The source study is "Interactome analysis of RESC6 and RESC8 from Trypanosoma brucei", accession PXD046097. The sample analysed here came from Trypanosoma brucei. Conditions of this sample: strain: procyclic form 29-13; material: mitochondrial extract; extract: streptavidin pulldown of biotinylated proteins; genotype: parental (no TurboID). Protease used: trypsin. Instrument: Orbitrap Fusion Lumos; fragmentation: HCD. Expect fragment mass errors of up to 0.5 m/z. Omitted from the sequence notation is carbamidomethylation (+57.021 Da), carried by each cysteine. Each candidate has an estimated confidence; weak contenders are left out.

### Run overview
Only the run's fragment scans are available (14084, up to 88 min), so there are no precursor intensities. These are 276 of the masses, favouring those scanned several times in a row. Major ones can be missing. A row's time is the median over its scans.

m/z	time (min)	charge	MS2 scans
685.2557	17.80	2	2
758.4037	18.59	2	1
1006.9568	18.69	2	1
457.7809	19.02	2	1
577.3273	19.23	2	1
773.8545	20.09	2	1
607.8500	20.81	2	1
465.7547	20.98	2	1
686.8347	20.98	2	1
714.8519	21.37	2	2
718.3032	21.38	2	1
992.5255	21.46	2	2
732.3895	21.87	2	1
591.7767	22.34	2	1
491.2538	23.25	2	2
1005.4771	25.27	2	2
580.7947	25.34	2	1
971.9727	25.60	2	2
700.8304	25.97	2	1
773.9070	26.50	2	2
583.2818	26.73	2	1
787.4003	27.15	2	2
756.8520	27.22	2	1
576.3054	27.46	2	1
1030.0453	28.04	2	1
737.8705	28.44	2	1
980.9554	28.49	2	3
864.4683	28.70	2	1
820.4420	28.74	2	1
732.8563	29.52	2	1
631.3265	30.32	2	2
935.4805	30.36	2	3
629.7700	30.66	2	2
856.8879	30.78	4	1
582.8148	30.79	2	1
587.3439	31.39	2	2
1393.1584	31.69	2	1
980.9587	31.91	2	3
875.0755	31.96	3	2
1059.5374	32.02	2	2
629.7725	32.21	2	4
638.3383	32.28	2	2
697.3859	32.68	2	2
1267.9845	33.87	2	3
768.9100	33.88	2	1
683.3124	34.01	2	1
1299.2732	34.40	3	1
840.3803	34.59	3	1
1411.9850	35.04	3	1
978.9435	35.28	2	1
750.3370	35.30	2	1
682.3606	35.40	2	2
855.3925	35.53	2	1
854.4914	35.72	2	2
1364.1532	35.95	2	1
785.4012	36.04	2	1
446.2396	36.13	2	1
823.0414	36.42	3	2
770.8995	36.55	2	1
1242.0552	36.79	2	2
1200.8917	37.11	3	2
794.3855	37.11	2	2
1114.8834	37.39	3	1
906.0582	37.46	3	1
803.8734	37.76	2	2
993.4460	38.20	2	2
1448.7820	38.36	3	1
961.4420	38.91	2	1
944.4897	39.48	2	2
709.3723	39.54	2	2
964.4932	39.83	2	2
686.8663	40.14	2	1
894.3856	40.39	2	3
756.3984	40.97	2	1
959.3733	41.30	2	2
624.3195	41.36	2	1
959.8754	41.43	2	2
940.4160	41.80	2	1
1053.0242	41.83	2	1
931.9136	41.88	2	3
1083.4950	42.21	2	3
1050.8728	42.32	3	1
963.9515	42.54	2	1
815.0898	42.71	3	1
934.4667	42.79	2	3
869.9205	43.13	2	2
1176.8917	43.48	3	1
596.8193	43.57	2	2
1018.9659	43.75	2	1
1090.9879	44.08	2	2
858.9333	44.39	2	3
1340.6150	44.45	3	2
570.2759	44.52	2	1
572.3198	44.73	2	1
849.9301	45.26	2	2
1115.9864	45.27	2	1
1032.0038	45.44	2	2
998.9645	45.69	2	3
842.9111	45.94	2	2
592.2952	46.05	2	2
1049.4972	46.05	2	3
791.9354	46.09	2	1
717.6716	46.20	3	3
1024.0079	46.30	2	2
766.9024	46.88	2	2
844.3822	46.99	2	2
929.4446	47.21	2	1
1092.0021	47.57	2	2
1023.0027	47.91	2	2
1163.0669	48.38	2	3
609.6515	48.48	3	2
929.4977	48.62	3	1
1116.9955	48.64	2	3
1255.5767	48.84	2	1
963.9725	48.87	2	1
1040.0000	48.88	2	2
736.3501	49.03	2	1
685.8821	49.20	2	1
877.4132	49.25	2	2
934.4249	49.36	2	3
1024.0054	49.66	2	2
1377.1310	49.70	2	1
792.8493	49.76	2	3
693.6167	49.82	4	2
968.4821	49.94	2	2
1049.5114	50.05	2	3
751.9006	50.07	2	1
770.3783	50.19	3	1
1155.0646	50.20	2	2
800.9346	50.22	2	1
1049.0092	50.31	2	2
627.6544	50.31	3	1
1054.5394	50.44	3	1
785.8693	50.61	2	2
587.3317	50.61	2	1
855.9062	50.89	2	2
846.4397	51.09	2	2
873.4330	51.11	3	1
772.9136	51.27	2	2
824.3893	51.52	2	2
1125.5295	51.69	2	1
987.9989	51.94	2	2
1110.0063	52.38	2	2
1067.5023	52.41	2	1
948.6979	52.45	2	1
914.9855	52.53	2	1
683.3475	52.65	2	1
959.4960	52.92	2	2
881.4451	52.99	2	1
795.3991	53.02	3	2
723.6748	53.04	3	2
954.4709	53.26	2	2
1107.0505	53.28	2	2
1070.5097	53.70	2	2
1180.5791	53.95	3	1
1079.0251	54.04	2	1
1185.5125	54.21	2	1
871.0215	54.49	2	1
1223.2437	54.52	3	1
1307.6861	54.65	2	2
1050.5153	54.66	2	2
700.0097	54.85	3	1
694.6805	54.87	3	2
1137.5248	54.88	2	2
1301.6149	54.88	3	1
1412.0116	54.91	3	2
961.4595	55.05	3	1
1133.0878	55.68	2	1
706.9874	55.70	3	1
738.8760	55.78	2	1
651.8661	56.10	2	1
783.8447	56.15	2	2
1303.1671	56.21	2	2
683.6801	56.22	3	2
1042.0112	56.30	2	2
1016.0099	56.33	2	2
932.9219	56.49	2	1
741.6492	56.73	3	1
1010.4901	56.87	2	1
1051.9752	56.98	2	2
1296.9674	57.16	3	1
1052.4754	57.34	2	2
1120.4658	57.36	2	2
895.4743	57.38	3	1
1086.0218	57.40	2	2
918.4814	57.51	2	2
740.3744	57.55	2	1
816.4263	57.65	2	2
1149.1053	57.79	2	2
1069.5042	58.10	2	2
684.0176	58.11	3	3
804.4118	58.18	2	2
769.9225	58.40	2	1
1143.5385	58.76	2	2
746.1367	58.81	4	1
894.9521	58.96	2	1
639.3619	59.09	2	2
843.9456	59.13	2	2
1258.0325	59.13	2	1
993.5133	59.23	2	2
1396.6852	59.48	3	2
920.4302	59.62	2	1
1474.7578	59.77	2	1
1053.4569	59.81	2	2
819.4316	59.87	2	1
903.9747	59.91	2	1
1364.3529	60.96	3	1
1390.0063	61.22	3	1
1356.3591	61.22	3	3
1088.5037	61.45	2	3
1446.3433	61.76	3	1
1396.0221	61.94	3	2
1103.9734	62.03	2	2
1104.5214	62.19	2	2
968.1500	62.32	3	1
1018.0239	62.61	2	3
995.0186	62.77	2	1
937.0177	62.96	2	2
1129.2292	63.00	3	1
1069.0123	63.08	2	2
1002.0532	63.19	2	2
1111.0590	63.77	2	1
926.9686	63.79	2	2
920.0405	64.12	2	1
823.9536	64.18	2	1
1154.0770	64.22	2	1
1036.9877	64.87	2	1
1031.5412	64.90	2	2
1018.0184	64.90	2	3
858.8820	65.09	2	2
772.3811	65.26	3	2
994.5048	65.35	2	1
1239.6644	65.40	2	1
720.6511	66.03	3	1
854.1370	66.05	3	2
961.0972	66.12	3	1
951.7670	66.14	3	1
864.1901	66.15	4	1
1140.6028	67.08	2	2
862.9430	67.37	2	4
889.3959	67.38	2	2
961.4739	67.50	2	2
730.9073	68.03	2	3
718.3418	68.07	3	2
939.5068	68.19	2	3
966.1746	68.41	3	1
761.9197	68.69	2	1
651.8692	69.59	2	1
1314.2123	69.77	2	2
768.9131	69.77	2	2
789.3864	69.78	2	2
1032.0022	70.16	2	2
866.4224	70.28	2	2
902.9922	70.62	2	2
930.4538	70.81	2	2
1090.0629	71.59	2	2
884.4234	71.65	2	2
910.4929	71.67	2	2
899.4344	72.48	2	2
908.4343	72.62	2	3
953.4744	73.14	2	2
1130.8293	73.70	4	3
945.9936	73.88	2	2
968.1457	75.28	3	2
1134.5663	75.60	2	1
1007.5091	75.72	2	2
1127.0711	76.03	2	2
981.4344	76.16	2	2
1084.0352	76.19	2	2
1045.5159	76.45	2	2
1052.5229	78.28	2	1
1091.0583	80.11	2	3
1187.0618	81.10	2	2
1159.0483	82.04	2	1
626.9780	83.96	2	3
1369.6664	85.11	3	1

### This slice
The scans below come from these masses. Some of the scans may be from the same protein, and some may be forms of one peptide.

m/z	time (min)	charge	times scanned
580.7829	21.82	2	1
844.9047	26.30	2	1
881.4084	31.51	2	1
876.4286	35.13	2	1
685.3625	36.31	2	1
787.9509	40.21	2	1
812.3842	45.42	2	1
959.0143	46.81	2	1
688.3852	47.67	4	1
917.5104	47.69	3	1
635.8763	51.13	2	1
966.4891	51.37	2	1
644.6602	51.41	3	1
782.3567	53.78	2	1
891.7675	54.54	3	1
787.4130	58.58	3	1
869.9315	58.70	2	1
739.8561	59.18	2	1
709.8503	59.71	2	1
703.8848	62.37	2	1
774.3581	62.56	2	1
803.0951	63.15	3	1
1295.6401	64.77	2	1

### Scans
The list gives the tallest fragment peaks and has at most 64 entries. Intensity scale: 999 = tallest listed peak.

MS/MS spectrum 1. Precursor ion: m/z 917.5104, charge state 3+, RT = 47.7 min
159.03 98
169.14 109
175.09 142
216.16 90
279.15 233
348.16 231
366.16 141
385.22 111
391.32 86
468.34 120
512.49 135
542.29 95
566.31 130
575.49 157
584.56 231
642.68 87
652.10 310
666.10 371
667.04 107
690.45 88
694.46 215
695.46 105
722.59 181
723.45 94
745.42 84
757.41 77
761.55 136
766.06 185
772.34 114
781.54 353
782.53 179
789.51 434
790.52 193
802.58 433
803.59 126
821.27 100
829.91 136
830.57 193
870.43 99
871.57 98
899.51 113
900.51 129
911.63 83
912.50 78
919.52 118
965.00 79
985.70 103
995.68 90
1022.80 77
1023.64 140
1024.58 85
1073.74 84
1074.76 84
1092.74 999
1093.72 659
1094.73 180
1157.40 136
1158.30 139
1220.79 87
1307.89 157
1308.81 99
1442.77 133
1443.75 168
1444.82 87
Peak identities:
| m/z | ion |
|---|---|
| 175.09 | y1 |
| 781.54 | y7 |
| 391.32 | y7++ |
| 995.68 | y9 |
| 1092.74 | y10 |
| 1220.79 | y11 |
| 1307.89 | y12 |
| 690.45 | b6 |
| 789.51 | b7 |
| 1023.64 | b9 |
| 512.49 | b9++ |
| 584.56 | b11++ |
| 666.10 | b12++ |
| 1443.75 | b13 |
| 722.59 | b13++ |
| 766.06 | b14++ |
| 829.91 | b15++ |
| 985.70 | b18++ |
| 761.55 | a7 |
| 821.27 | y15++ or b15-H2O++ |
| 911.63 | precursor-H2O+++ |
| 782.53 | y7 iso1 |
| 790.52 | b7 iso1 |
| 1024.58 | b9 iso1 |
| 1093.72 | y10 iso1 |
| 1308.81 | y12 iso1 |
| 1444.82 | b13 iso1 |
Assignment: RPYATTVPHSGYLSKPTLPPVEALR - confident

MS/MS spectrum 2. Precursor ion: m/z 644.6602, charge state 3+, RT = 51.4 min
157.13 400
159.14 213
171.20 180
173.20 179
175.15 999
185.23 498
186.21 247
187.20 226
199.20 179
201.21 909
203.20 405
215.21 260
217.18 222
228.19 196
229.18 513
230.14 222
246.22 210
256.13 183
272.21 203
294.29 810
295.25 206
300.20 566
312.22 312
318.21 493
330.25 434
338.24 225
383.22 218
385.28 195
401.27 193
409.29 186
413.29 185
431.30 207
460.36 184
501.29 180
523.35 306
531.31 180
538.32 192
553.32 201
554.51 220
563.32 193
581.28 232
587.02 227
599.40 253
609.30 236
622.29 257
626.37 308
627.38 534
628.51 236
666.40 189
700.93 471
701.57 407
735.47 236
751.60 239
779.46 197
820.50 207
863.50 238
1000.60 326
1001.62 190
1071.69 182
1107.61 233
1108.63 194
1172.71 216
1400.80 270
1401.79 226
Peak identities:
| m/z | ion |
|---|---|
| 294.29 | y2 |
| 409.29 | y3 |
| 523.35 | y4 |
| 622.29 | y5 |
| 735.47 | y6 |
| 863.50 | y7 |
| 1000.60 | y8 |
| 1071.69 | y9 |
| 1172.71 | y10 |
| 587.02 | y10++ |
| 1400.80 | y12 |
| 700.93 | y12++ |
| 751.60 | y13++ |
| 203.20 | b2 |
| 318.21 | b3 |
| 431.30 | b4 |
| 599.40 | b11++ |
| 185.23 | b2-H2O |
| 300.20 | b3-H2O |
| 413.29 | b4-H2O |
| 175.15 | a2 |
| 1001.62 | y8 iso1 |
| 1401.79 | y12 iso1 |
Assignment: TTDITPMTAHQLVNDFK - confident

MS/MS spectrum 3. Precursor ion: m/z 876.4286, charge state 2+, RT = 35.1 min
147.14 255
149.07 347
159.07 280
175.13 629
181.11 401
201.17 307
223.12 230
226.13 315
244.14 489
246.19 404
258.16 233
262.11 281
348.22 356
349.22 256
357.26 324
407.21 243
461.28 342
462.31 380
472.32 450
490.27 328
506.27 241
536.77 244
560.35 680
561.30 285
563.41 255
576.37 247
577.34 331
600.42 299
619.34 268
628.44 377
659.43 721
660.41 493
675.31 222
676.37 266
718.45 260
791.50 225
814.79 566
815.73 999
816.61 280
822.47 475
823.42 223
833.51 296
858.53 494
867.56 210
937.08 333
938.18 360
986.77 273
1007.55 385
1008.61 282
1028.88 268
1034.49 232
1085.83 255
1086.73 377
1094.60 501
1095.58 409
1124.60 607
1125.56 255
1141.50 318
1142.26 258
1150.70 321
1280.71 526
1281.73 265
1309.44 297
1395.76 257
Peak identities:
| m/z | ion |
|---|---|
| 147.14 | y1 |
| 490.27 | y4 |
| 619.34 | y5 |
| 718.45 | y6 |
| 833.51 | y7 |
| 1124.60 | y9 |
| 1280.71 | y11 |
| 1395.76 | y12 |
| 244.14 | b2 |
| 357.26 | b3 |
| 472.32 | b4 |
| 628.44 | b6 |
| 791.50 | b7 |
| 1034.49 | b9 |
| 258.16 | y2-NH3 |
| 226.13 | b2-H2O |
| 600.42 | a6 |
| 867.56 | precursor-H2O++ |
| 1125.56 | y9 iso1 |
| 1281.73 | y11 iso1 |
Assignment: KDIDGVYQDVENTQK - confident

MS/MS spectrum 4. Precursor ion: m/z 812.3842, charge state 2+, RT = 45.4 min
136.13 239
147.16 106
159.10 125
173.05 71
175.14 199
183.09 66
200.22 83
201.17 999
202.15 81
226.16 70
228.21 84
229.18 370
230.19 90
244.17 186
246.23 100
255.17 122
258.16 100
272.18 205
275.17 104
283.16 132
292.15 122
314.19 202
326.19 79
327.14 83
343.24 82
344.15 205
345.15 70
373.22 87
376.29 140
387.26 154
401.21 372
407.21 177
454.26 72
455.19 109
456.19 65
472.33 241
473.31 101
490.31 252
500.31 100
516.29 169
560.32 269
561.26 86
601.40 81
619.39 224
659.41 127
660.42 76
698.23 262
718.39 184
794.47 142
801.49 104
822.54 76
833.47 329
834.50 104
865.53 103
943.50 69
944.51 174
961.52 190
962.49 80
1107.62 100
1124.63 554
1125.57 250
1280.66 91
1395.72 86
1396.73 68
Relative to scan 3, the neutral mass is about 128.09 Da lighter. Shared peaks include scan 3's y1, y4, y5, y6, y7, y9, y11 and y12. Shifted by that mass: scan 3's b3 to 229.18 (b2 here), b4 to 344.15 (b3 here), b6 to 500.31 (b5 here).
Peak identities:
| m/z | ion |
|---|---|
| 147.16 | y1 |
| 275.17 | y2 |
| 376.29 | y3 |
| 490.31 | y4 |
| 619.39 | y5 |
| 718.39 | y6 |
| 833.47 | y7 |
| 961.52 | y8 |
| 1124.63 | y9 |
| 1280.66 | y11 |
| 1395.72 | y12 |
| 229.18 | b2 |
| 344.15 | b3 |
| 401.21 | b4 |
| 500.31 | b5 |
| 258.16 | y2-NH3 |
| 601.40 | y5-H2O |
| 943.50 | y8-H2O |
| 944.51 | y8-NH3 |
| 326.19 | b3-H2O |
| 201.17 | a2 |
| 373.22 | a4 |
| 472.33 | a5 or y4-H2O |
| 136.13 | immonium Y |
| 834.50 | y7 iso1 |
| 962.49 | y8 iso1 |
| 1125.57 | y9 iso1 |
| 1396.73 | y12 iso1 |
Assignment: DIDGVYQDVENTQK - confident

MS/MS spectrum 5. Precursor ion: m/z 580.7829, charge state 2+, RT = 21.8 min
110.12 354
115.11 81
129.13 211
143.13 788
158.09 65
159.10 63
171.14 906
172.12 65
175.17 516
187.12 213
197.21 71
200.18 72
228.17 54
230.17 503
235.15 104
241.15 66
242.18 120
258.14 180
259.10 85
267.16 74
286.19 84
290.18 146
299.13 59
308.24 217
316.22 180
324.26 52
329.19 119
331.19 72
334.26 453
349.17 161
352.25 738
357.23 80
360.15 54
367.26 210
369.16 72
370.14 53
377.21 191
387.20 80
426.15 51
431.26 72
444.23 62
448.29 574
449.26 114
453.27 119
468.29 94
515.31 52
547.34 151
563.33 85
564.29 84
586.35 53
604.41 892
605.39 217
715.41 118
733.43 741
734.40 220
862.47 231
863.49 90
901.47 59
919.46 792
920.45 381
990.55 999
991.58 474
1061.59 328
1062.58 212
Peak identities:
| m/z | ion |
|---|---|
| 175.17 | y1 |
| 290.18 | y2 |
| 377.21 | y3 |
| 448.29 | y4 |
| 547.34 | y5 |
| 604.41 | y6 |
| 733.43 | y7 |
| 367.26 | y7++ |
| 862.47 | y8 |
| 919.46 | y9 |
| 990.55 | y10 |
| 1061.59 | y11 |
| 171.14 | b2 |
| 242.18 | b3 |
| 299.13 | b4 |
| 158.09 | y1-NH3 |
| 360.15 | y3-NH3 |
| 431.26 | y4-NH3 |
| 715.41 | y7-H2O |
| 901.47 | y9-H2O |
| 143.13 | a2 |
| 449.26 | y4 iso1 |
| 605.39 | y6 iso1 |
| 734.40 | y7 iso1 |
| 863.49 | y8 iso1 |
| 920.45 | y9 iso1 |
| 991.58 | y10 iso1 |
| 1062.58 | y11 iso1 |
Assignment: VAAGEEGVASDR - confident

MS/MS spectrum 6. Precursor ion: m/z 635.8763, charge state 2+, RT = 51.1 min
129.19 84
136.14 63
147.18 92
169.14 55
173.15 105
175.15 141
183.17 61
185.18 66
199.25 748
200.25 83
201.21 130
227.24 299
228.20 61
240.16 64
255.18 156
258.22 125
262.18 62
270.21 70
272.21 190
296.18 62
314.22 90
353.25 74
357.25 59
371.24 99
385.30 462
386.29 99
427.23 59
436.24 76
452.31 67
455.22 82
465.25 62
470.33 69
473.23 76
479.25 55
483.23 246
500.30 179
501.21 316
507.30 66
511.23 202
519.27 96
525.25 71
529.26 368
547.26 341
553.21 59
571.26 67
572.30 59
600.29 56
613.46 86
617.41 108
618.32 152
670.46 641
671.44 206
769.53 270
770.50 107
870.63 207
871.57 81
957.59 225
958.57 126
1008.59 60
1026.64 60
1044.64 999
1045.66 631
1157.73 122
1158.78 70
Peak identities:
| m/z | ion |
|---|---|
| 175.15 | y1 |
| 272.21 | y2 |
| 385.30 | y3 |
| 500.30 | y4 |
| 613.46 | y5 |
| 670.46 | y6 |
| 769.53 | y7 |
| 870.63 | y8 |
| 957.59 | y9 |
| 479.25 | y9++ |
| 1044.64 | y10 |
| 1157.73 | y11 |
| 227.24 | b2 |
| 314.22 | b3 |
| 255.18 | y2-NH3 |
| 483.23 | y4-NH3 |
| 470.33 | y9-H2O++ |
| 1026.64 | y10-H2O |
| 296.18 | b3-H2O |
| 199.25 | a2 |
| 386.29 | y3 iso1 |
| 671.44 | y6 iso1 |
| 770.50 | y7 iso1 |
| 871.57 | y8 iso1 |
| 958.57 | y9 iso1 |
| 1045.66 | y10 iso1 |
| 1158.78 | y11 iso1 |
Assignment: ILSSTVGIDLPR - confident

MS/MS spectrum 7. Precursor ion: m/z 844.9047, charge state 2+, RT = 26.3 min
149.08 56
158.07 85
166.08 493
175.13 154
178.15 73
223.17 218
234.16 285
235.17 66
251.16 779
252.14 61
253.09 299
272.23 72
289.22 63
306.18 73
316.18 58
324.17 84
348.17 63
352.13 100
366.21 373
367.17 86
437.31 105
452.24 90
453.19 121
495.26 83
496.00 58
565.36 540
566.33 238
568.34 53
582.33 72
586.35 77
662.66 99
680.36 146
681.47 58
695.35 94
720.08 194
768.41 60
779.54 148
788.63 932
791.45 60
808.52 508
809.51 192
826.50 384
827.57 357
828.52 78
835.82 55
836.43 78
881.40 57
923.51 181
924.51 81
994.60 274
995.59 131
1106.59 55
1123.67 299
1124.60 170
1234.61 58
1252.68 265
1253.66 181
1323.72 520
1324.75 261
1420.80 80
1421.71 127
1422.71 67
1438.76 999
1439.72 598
Peak identities:
| m/z | ion |
|---|---|
| 175.13 | y1 |
| 289.22 | y2 |
| 452.24 | y3 |
| 565.36 | y4 |
| 680.36 | y5 |
| 808.52 | y6 |
| 923.51 | y7 |
| 994.60 | y8 |
| 1123.67 | y9 |
| 1252.68 | y10 |
| 1323.72 | y11 |
| 662.66 | y11++ |
| 1438.76 | y12 |
| 720.08 | y12++ |
| 788.63 | y13++ |
| 251.16 | b2 |
| 366.21 | b3 |
| 437.31 | b4 |
| 566.33 | b5 |
| 695.35 | b6 |
| 881.40 | b8 |
| 1124.60 | b10 |
| 272.23 | y2-NH3 |
| 791.45 | y6-NH3 |
| 1234.61 | y10-H2O |
| 1420.80 | y12-H2O |
| 1421.71 | y12-NH3 |
| 779.54 | y13-H2O++ |
| 234.16 | b2-NH3 |
| 348.17 | b3-H2O |
| 223.17 | a2 |
| 367.17 | b3 iso1 |
| 681.47 | y5 iso1 |
| 809.51 | y6 iso1 |
| 924.51 | y7 iso1 |
| 995.59 | y8 iso1 |
| 1253.66 | y10 iso1 |
| 1324.75 | y11 iso1 |
| 1422.71 | y12-NH3 iso1 |
| 1439.72 | y12 iso1 |
Assignment: IHDAEEADKDLYNR - confident

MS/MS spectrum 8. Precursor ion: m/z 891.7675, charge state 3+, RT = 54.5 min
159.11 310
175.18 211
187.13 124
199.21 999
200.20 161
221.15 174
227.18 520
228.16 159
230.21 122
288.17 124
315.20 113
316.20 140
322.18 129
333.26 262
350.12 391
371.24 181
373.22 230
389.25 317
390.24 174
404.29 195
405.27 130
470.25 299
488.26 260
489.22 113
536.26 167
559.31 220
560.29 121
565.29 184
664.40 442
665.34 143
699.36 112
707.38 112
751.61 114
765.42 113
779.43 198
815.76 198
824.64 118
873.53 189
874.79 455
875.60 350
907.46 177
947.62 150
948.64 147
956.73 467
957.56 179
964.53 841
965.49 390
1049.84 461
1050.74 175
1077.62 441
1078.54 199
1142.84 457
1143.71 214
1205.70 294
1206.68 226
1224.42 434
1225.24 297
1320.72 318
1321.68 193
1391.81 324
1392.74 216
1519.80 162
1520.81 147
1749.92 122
Peak identities:
| m/z | ion |
|---|---|
| 175.18 | y1 |
| 405.27 | y3 |
| 565.29 | y4 |
| 664.40 | y5 |
| 779.43 | y6 |
| 907.46 | y7 |
| 964.53 | y8 |
| 1077.62 | y9 |
| 1205.70 | y10 |
| 1320.72 | y11 |
| 1391.81 | y12 |
| 1519.80 | y13 |
| 824.64 | y14++ |
| 874.79 | y15++ |
| 956.73 | y16++ |
| 1049.84 | y17++ |
| 1142.84 | y19++ |
| 1224.42 | y20++ |
| 227.18 | b2 |
| 751.61 | y13-H2O++ |
| 1749.92 | b15-NH3 |
| 199.21 | a2 |
| 159.11 | immonium W |
| 665.34 | y5 iso1 |
| 965.49 | y8 iso1 |
| 1078.54 | y9 iso1 |
| 1206.68 | y10 iso1 |
| 1321.68 | y11 iso1 |
| 1392.74 | y12 iso1 |
| 1520.81 | y13 iso1 |
Assignment: LLYGEWYTQQADKLGQDVCTER - confident

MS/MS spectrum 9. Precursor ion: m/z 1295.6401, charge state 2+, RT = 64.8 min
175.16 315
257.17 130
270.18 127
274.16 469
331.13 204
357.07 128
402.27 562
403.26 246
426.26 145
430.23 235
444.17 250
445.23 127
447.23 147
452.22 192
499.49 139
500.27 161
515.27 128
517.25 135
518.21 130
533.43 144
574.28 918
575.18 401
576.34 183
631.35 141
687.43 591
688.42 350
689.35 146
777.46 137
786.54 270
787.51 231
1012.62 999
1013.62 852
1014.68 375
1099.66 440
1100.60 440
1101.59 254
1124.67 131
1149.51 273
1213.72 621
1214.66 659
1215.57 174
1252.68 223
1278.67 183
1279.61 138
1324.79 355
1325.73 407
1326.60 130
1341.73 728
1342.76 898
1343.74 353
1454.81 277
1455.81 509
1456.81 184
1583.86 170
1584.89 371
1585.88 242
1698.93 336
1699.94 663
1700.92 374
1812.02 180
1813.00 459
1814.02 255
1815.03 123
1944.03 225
Peak identities:
| m/z | ion |
|---|---|
| 175.16 | y1 |
| 402.27 | y3 |
| 517.25 | y4 |
| 574.28 | y5 |
| 687.43 | y6 |
| 786.54 | y7 |
| 1012.62 | y9 |
| 1099.66 | y10 |
| 1213.72 | y11 |
| 1341.73 | y12 |
| 1454.81 | y13 |
| 1583.86 | y14 |
| 1698.93 | y15 |
| 1812.02 | y16 |
| 500.27 | y4-NH3 |
| 357.07 | b3-H2O |
| 444.17 | b4-H2O |
| 631.35 | b6-NH3 |
| 533.43 | a5 |
| 257.17 | y2-NH3 or b2-NH3 |
| 274.16 | b2 or y2 |
| 575.18 | y5 iso1 |
Assignment: LCTSVSMLDEIQNSPEVLGDQVR - confident

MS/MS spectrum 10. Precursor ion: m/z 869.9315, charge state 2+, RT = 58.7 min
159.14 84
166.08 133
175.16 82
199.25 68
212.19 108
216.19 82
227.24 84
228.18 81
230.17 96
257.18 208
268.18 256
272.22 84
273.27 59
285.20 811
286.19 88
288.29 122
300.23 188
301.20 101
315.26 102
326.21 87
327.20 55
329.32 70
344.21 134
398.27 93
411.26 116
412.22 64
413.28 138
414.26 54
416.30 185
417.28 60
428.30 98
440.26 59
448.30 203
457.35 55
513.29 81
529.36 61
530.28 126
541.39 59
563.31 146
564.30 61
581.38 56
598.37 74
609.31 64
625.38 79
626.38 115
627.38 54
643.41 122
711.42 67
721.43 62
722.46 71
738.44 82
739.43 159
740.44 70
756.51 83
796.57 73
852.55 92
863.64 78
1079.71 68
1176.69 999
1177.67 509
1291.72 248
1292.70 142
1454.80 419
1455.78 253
Peak identities:
| m/z | ion |
|---|---|
| 175.16 | y1 |
| 288.29 | y2 |
| 417.28 | y3 |
| 863.64 | y7 |
| 1079.71 | y9 |
| 1176.69 | y10 |
| 1291.72 | y11 |
| 1454.80 | y12 |
| 796.57 | y13++ |
| 285.20 | b2 |
| 448.30 | b3 |
| 563.31 | b4 |
| 626.38 | b10++ |
| 268.18 | b2-NH3 |
| 257.18 | a2 |
| 564.30 | b4 iso1 |
| 1177.67 | y10 iso1 |
| 1292.70 | y11 iso1 |
| 1455.78 | y12 iso1 |
Assignment: FHYDPSEYVLAELR - confident

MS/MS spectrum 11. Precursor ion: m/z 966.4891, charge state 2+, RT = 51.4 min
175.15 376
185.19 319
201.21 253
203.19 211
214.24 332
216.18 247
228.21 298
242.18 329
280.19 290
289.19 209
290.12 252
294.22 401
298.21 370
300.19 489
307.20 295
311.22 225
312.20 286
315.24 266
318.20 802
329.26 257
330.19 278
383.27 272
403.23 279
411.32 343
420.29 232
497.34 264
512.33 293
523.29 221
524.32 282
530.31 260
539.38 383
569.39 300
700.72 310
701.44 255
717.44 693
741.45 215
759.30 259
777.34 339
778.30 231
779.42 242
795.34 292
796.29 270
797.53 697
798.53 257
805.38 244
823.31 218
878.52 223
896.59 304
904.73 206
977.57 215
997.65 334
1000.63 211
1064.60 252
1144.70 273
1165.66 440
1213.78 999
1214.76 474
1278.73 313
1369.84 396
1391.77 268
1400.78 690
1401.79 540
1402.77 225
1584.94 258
The same neutral mass as scan 2, at another charge and at about the same time. Recurring here: scan 2's b2, b3, y2, y4, y8, y12 and y12++.
Peak identities:
| m/z | ion |
|---|---|
| 294.22 | y2 |
| 523.29 | y4 |
| 1000.63 | y8 |
| 1400.78 | y12 |
| 700.72 | y12++ |
| 203.19 | b2 |
| 318.20 | b3 |
| 185.19 | b2-H2O |
| 300.19 | b3-H2O |
| 1391.77 | b13-H2O |
| 175.15 | a2 |
| 290.12 | a3 |
| 403.23 | a4 |
| 1401.79 | y12 iso1 |
Assignment: TTDITPMTAHQLVNDFK - fairly confident

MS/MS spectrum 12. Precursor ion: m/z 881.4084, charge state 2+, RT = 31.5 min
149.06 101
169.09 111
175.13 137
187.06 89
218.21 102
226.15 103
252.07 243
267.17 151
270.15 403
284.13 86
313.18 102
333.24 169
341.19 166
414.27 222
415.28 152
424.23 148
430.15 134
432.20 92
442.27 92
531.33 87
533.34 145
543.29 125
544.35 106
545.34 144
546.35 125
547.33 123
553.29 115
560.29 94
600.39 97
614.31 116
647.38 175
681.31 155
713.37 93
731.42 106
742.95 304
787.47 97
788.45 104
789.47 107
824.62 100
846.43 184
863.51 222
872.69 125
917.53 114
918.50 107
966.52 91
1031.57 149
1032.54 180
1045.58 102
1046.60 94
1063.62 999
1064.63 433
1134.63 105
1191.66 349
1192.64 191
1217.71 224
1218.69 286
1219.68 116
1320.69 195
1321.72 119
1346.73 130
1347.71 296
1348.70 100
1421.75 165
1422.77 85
Peak identities:
| m/z | ion |
|---|---|
| 218.21 | y2 |
| 333.24 | y3 |
| 432.20 | y4 |
| 533.34 | y5 |
| 647.38 | y6 |
| 1063.62 | y10 |
| 1134.63 | y11 |
| 1191.66 | y12 |
| 1320.69 | y13 |
| 1421.75 | y14 |
| 270.15 | b3 |
| 341.19 | b4 |
| 442.27 | b5 |
| 1045.58 | y10-H2O |
| 252.07 | b3-H2O |
| 424.23 | b5-H2O |
| 553.29 | b6-H2O |
| 681.31 | b8-H2O |
| 313.18 | a4 |
| 543.29 | a6 |
| 600.39 | a7 |
| 414.27 | a5 or y4-H2O |
| 966.52 | y9 or b11-H2O |
| 872.69 | precursor-H2O++ |
| 1064.63 | y10 iso1 |
| 1192.64 | y12 iso1 |
| 1321.72 | y13 iso1 |
| 1422.77 | y14 iso1 |
Assignment: DGPATEGAPSTMNTVDAK - confident

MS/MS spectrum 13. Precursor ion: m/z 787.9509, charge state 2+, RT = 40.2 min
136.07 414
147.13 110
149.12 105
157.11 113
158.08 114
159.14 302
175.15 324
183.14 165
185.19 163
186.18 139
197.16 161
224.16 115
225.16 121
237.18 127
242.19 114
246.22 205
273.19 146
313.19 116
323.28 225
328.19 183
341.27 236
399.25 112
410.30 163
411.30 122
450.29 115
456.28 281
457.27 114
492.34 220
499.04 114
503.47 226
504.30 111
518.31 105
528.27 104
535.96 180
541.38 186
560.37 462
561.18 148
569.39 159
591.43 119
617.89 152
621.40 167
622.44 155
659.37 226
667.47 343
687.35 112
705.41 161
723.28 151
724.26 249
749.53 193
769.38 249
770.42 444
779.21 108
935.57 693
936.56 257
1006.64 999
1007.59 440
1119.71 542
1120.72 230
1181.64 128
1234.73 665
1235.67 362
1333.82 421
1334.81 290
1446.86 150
Peak identities:
| m/z | ion |
|---|---|
| 175.15 | y1 |
| 492.34 | y4 |
| 621.40 | y5 |
| 749.53 | y6 |
| 935.57 | y8 |
| 1006.64 | y9 |
| 1119.71 | y10 |
| 560.37 | y10++ |
| 1234.73 | y11 |
| 617.89 | y11++ |
| 1333.82 | y12 |
| 667.47 | y12++ |
| 1446.86 | y13 |
| 724.26 | y13++ |
| 242.19 | b2 |
| 341.27 | b3 |
| 456.28 | b4 |
| 569.39 | b5 |
| 157.11 | y1-H2O |
| 158.08 | y1-NH3 |
| 224.16 | b2-H2O |
| 225.16 | b2-NH3 |
| 323.28 | b3-H2O |
| 541.38 | a5 |
| 779.21 | precursor-H2O++ |
| 457.27 | b4 iso1 |
| 936.56 | y8 iso1 |
| 1007.59 | y9 iso1 |
| 1120.72 | y10 iso1 |
| 1235.67 | y11 iso1 |
| 1334.81 | y12 iso1 |
Assignment: KLVDIAGEKEAFVR - confident

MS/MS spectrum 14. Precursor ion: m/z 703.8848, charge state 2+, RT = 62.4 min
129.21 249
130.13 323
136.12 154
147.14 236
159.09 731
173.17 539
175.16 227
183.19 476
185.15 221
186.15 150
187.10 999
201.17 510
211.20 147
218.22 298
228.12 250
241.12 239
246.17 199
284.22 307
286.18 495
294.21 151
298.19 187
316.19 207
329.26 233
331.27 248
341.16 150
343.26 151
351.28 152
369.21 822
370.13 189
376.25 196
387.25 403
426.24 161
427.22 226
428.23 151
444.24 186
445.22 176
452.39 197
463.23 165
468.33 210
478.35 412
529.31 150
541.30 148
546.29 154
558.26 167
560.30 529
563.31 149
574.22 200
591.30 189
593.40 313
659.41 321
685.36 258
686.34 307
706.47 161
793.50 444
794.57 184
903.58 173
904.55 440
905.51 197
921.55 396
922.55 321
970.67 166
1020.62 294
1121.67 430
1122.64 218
Peak identities:
| m/z | ion |
|---|---|
| 147.14 | y1 |
| 218.22 | y2 |
| 331.27 | y3 |
| 478.35 | y4 |
| 593.40 | y5 |
| 706.47 | y6 |
| 793.50 | y7 |
| 921.55 | y8 |
| 1020.62 | y9 |
| 1121.67 | y10 |
| 187.10 | b2 |
| 286.18 | b3 |
| 387.25 | b4 |
| 129.21 | y1-H2O |
| 130.13 | y1-NH3 |
| 201.17 | y2-NH3 |
| 903.58 | y8-H2O |
| 369.21 | b4-H2O |
| 468.33 | b5-H2O |
| 159.09 | a2 |
| 370.13 | b4-H2O iso1 |
| 794.57 | y7 iso1 |
| 1122.64 | y10 iso1 |
Assignment: DAVTVQSLDFLAK - confident

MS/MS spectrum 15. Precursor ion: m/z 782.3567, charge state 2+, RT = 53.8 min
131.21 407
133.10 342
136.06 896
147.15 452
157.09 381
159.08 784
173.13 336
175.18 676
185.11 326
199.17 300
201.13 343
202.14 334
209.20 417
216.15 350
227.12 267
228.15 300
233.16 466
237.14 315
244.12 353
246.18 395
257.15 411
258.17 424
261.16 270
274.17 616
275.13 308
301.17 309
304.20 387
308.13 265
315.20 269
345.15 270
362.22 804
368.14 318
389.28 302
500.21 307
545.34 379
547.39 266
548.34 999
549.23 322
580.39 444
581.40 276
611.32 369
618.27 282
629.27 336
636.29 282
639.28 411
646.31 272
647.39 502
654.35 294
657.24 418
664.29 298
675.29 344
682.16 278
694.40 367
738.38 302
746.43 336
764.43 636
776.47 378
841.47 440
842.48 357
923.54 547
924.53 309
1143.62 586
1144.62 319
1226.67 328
Peak identities:
| m/z | ion |
|---|---|
| 147.15 | y1 |
| 362.22 | y3 |
| 548.34 | y4 |
| 647.39 | y5 |
| 776.47 | y6 |
| 923.54 | y7 |
| 1143.62 | y9 |
| 274.17 | b2 |
| 345.15 | y3-NH3 |
| 246.18 | a2 |
| 136.06 | immonium Y |
| 159.08 | immonium W |
| 549.23 | y4 iso1 |
| 924.53 | y7 iso1 |
| 1144.62 | y9 iso1 |
Assignment: LCM[+15.9949]GYFEVWSQK - confident

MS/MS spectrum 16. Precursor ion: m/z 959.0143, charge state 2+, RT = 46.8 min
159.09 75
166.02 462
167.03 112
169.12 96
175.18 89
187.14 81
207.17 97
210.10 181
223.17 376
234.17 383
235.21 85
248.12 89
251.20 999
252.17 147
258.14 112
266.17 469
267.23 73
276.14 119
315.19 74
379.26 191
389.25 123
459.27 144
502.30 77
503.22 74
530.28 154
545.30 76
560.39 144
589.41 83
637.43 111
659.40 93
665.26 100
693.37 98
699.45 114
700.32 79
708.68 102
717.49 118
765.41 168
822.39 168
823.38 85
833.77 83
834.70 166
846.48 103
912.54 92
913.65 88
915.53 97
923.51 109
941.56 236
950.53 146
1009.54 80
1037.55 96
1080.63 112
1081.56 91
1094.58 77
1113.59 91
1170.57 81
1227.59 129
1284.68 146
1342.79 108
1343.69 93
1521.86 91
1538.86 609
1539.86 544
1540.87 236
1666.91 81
Peak identities:
| m/z | ion |
|---|---|
| 276.14 | y2 |
| 389.25 | y3 |
| 502.30 | y4 |
| 589.41 | y5 |
| 717.49 | y6 |
| 846.48 | y7 |
| 1009.54 | y8 |
| 1080.63 | y9 |
| 1342.79 | y11 |
| 1538.86 | y13 |
| 1666.91 | y14 |
| 251.20 | b2 |
| 379.26 | b3 |
| 258.14 | y2-H2O |
| 699.45 | y6-H2O |
| 1521.86 | y13-NH3 |
| 459.27 | b4-NH3 |
| 223.17 | a2 |
| 1081.56 | y9 iso1 |
| 1343.69 | y11 iso1 |
| 1539.86 | y13 iso1 |
Assignment: IHKPVFDAYEQSLLEK - confident

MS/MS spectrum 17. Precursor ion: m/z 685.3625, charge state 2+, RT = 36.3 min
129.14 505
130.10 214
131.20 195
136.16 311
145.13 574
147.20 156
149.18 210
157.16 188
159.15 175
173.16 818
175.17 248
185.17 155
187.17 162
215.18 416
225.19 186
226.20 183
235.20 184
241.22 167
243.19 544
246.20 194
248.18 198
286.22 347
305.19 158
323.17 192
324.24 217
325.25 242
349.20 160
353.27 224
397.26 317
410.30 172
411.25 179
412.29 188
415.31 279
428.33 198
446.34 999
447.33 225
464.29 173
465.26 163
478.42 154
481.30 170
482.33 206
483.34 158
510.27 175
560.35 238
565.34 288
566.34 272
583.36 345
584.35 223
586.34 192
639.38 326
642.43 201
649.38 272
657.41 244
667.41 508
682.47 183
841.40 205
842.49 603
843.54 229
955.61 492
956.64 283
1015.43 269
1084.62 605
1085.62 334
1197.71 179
Peak identities:
| m/z | ion |
|---|---|
| 147.20 | y1 |
| 248.18 | y2 |
| 349.20 | y3 |
| 446.34 | y4 |
| 583.36 | y5 |
| 682.47 | y6 |
| 842.49 | y7 |
| 955.61 | y8 |
| 478.42 | y8++ |
| 1084.62 | y9 |
| 1197.71 | y10 |
| 173.16 | b2 |
| 286.22 | b3 |
| 415.31 | b4 |
| 129.14 | y1-H2O |
| 428.33 | y4-H2O |
| 565.34 | y5-H2O |
| 397.26 | b4-H2O |
| 510.27 | b5-H2O |
| 145.13 | a2 |
| 447.33 | y4 iso1 |
| 843.54 | y7 iso1 |
| 956.64 | y8 iso1 |
| 1085.62 | y9 iso1 |
Assignment: TAIEICVHPTTK - confident

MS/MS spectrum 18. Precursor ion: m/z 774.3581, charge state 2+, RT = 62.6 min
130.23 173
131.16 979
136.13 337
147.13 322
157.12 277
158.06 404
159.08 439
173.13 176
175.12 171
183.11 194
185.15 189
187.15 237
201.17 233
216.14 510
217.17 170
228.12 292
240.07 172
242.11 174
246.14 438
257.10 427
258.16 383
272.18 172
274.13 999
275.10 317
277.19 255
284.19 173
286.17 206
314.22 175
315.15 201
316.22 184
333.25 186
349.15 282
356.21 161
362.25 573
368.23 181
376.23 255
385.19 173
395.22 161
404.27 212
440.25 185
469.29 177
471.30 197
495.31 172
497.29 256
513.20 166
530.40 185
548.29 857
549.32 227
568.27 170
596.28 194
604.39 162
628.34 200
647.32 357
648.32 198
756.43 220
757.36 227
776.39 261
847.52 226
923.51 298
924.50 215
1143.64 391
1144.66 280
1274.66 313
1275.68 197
Relative to scan 15, this peptide measures about 16.00 Da lighter. Shared peaks include scan 15's b2, y1, y3, y4, y5, y6, y7 and y9.
Peak identities:
| m/z | ion |
|---|---|
| 147.13 | y1 |
| 362.25 | y3 |
| 548.29 | y4 |
| 647.32 | y5 |
| 776.39 | y6 |
| 923.51 | y7 |
| 1143.64 | y9 |
| 1274.66 | y10 |
| 274.13 | b2 |
| 257.10 | y2-H2O |
| 246.14 | a2 |
| 136.13 | immonium Y |
| 159.08 | immonium W |
| 549.32 | y4 iso1 |
| 648.32 | y5 iso1 |
| 924.50 | y7 iso1 |
| 1144.66 | y9 iso1 |
| 1275.68 | y10 iso1 |
Assignment: LCMGYFEVWSQK - confident

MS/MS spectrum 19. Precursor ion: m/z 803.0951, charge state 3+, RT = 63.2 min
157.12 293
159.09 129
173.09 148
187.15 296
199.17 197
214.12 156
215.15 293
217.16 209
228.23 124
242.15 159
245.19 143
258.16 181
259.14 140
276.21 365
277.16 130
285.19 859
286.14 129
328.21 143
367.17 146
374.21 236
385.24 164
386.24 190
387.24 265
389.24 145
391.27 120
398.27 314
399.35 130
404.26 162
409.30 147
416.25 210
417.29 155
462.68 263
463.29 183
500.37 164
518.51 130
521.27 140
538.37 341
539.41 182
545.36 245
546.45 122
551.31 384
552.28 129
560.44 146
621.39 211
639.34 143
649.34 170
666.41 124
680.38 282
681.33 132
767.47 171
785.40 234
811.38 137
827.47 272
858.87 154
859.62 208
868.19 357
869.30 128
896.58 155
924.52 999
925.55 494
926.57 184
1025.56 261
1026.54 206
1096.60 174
Peak identities:
| m/z | ion |
|---|---|
| 276.21 | y2 |
| 404.26 | y3 |
| 551.31 | y4 |
| 680.38 | y5 |
| 827.47 | y6 |
| 924.52 | y7 |
| 1025.56 | y8 |
| 1096.60 | y9 |
| 868.19 | y15++ |
| 157.12 | b2 |
| 285.19 | b3 |
| 398.27 | b4 |
| 545.36 | b5 |
| 258.16 | y2-H2O |
| 387.24 | y3-NH3 |
| 552.28 | y4 iso1 |
| 681.33 | y5 iso1 |
| 925.55 | y7 iso1 |
| 1026.54 | y8 iso1 |
Assignment: GVQLFKPPTLETATPFEFQEK - confident

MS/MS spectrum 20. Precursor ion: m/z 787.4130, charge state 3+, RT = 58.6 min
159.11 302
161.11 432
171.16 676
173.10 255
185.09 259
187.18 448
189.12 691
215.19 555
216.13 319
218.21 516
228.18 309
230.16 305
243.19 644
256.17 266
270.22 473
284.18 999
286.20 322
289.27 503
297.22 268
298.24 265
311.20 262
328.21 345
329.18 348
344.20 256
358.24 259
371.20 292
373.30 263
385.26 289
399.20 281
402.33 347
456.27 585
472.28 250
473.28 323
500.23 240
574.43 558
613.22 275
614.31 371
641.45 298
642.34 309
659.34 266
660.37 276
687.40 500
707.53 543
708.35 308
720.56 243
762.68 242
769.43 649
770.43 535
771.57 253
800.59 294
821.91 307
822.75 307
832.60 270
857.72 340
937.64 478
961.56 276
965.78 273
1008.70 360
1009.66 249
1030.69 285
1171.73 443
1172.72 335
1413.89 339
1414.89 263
Peak identities:
| m/z | ion |
|---|---|
| 218.21 | y2 |
| 289.27 | y3 |
| 402.33 | y4 |
| 473.28 | y5 |
| 574.43 | y6 |
| 687.40 | y7 |
| 344.20 | y7++ |
| 800.59 | y8 |
| 937.64 | y9 |
| 1008.70 | y10 |
| 1171.73 | y11 |
| 1413.89 | y13 |
| 707.53 | y13++ |
| 472.28 | y13+++ |
| 821.91 | y15++ |
| 857.72 | y16++ |
| 965.78 | y18++ |
| 189.12 | b2 |
| 385.26 | y4-NH3 |
| 641.45 | y12-H2O++ |
| 762.68 | y14-H2O++ |
| 171.16 | b2-H2O |
| 284.18 | b3-H2O |
| 161.11 | a2 |
| 1009.66 | y10 iso1 |
| 1172.72 | y11 iso1 |
| 1414.89 | y13 iso1 |
Assignment: STIEDTATQNQYAHLITALAAK - confident

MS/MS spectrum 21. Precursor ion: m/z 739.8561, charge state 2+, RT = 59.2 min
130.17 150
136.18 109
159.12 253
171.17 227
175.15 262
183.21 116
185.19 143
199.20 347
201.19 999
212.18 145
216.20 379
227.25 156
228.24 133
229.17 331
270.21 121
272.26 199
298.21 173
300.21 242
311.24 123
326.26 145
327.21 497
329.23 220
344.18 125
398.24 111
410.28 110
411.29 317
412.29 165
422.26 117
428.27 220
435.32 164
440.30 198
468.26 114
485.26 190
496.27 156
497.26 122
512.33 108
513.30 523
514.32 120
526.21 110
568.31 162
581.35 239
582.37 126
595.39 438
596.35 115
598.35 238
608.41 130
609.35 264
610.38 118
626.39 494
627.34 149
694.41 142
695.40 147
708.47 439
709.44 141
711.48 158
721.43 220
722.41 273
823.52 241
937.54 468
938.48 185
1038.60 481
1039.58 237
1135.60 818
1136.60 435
Peak identities:
| m/z | ion |
|---|---|
| 175.15 | y1 |
| 435.32 | y3 |
| 595.39 | y4 |
| 708.47 | y5 |
| 823.52 | y6 |
| 937.54 | y7 |
| 1038.60 | y8 |
| 1135.60 | y9 |
| 568.31 | y9++ |
| 229.17 | b2 |
| 344.18 | b3 |
| 270.21 | y2-H2O |
| 326.26 | b3-H2O |
| 201.19 | a2 |
| 596.35 | y4 iso1 |
| 709.44 | y5 iso1 |
| 938.48 | y7 iso1 |
| 1039.58 | y8 iso1 |
| 1136.60 | y9 iso1 |
Assignment: DLDPTNDICFLR - confident

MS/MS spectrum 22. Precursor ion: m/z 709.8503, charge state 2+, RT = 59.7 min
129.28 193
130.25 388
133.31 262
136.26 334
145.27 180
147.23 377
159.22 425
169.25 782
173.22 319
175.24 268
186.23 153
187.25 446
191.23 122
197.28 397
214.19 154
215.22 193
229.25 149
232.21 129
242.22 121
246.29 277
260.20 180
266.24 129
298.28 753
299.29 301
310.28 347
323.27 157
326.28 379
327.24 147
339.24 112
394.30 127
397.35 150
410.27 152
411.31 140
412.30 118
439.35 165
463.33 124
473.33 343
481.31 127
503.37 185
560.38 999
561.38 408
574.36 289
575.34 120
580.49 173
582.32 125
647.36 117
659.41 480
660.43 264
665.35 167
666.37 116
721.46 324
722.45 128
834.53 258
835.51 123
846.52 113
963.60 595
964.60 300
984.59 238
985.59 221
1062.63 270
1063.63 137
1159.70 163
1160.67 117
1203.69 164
Peak identities:
| m/z | ion |
|---|---|
| 147.23 | y1 |
| 310.28 | y2 |
| 473.33 | y3 |
| 574.36 | y4 |
| 721.46 | y5 |
| 834.53 | y6 |
| 963.60 | y7 |
| 1062.63 | y8 |
| 1159.70 | y9 |
| 580.49 | y9++ |
| 173.22 | b2 |
| 260.20 | b3 |
| 129.28 | y1-H2O |
| 242.22 | b3-H2O |
| 339.24 | b4-H2O |
| 145.27 | a2 |
| 232.21 | a3 |
| 136.26 | immonium Y |
| 575.34 | y4 iso1 |
| 722.45 | y5 iso1 |
| 835.51 | y6 iso1 |
| 964.60 | y7 iso1 |
| 1063.63 | y8 iso1 |
| 1160.67 | y9 iso1 |
Assignment: DGSPVEIFTYYK - confident

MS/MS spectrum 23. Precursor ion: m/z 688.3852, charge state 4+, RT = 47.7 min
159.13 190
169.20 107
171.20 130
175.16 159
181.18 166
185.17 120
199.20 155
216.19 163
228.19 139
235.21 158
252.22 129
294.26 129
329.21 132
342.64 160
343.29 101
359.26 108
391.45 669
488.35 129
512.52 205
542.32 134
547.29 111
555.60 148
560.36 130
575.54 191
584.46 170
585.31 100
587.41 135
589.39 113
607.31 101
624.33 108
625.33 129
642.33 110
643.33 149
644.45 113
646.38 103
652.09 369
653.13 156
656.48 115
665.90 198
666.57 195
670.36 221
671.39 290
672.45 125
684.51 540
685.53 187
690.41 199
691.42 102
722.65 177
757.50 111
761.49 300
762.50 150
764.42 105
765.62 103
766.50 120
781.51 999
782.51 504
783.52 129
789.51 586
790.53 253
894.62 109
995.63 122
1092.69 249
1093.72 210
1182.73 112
Same neutral mass as scan 1, at another charge and at about the same time. Recurring here: that scan's b11++, b12++, b13++, y1, y7, y7++, y9 and y10.
Peak identities:
| m/z | ion |
|---|---|
| 175.16 | y1 |
| 359.26 | y3 |
| 587.41 | y5 |
| 294.26 | y5++ |
| 684.51 | y6 |
| 781.51 | y7 |
| 391.45 | y7++ |
| 894.62 | y8 |
| 995.63 | y9 |
| 1092.69 | y10 |
| 589.39 | b5 |
| 690.41 | b6 |
| 789.51 | b7 |
| 512.52 | b9++ |
| 584.46 | b11++ |
| 665.90 | b12++ |
| 722.65 | b13++ |
| 761.49 | a7 |
| 488.35 | y4 or b4 |
| 685.53 | y6 iso1 |
| 691.42 | b6 iso1 |
| 782.51 | y7 iso1 |
| 790.53 | b7 iso1 |
| 1093.72 | y10 iso1 |
Assignment: RPYATTVPHSGYLSKPTLPPVEALR - confident

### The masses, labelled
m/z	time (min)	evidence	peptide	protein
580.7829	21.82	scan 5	VAAGEEGVASDR	Tricarboxylate carrier, putative (Q38FB0)
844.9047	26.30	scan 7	IHDAEEADKDLYNR	Tb08.29O9.260
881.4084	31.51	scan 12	DGPATEGAPSTMNTVDAK	Tb08.29O9.260
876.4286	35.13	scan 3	KDIDGVYQDVENTQK	Tb08.29O9.260
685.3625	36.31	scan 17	TAIEICVHPTTK	Tricarboxylate carrier, putative (Q38FB0)
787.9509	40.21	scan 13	KLVDIAGEKEAFVR	Tb08.29O9.260
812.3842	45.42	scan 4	DIDGVYQDVENTQK	Tb08.29O9.260
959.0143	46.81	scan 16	IHKPVFDAYEQSLLEK	Malate dehydrogenase (Q38BY9)
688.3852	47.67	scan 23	RPYATTVPHSGYLSKPTLPPVEALR	Tb08.29O9.260
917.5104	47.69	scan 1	RPYATTVPHSGYLSKPTLPPVEALR	Tb08.29O9.260
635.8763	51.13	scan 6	ILSSTVGIDLPR	Tb08.29O9.260
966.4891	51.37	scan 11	TTDITPMTAHQLVNDFK	Tb08.29O9.260
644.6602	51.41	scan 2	TTDITPMTAHQLVNDFK	Tb08.29O9.260
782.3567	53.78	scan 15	LCM[+15.9949]GYFEVWSQK	a variant or close relative of Tb07.10C21.20
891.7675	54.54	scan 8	LLYGEWYTQQADKLGQDVCTER	Tb07.10C21.20
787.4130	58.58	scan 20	STIEDTATQNQYAHLITALAAK	Dynein light chain roadblock (Q38D18)
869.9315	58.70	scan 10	FHYDPSEYVLAELR	Tb08.29O9.260
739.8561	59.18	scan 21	DLDPTNDICFLR	Dynein light chain roadblock (Q38D18)
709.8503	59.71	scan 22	DGSPVEIFTYYK	Tricarboxylate carrier, putative (Q38FB0)
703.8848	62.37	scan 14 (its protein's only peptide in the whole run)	DAVTVQSLDFLAK	T-complex protein 1 subunit delta (Q38CD4) (rests on one peptide)
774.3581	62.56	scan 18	LCMGYFEVWSQK	a variant or close relative of Tb07.10C21.20
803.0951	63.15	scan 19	GVQLFKPPTLETATPFEFQEK	Tb08.29O9.260
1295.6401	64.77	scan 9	LCTSVSMLDEIQNSPEVLGDQVR	Tb08.29O9.260

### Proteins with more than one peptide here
- Scans 1, 2, 3, 4, 6, 7, 9, 10, 11, 12, 13, 19 and 23: 11 peptides of Paraflagellar rod component (Tb08.29O9.260, Q580G8). These scans cover residues 9-45, 69-89, 152-191, 250-263, 361-375, 415-428, 490-503 and 624-641 of its 778 residues.
- Scans 5, 17 and 22: 3 peptides of Tricarboxylate carrier, putative (Tb09.160.2910, Q38FB0). These scans cover residues 52-63, 70-81 and 314-325 of its 327 residues.
- Scans 8, 15 and 18: 2 peptides of Nodulin-like domain-containing protein (Tb07.10C21.20, Q582K8) or of its close relatives.
- Scans 20 and 21: 2 peptides of Dynein light chain roadblock (Tb09.211.4920, Q38D18). These scans cover residues 32-53 and 60-71 of its 98 residues.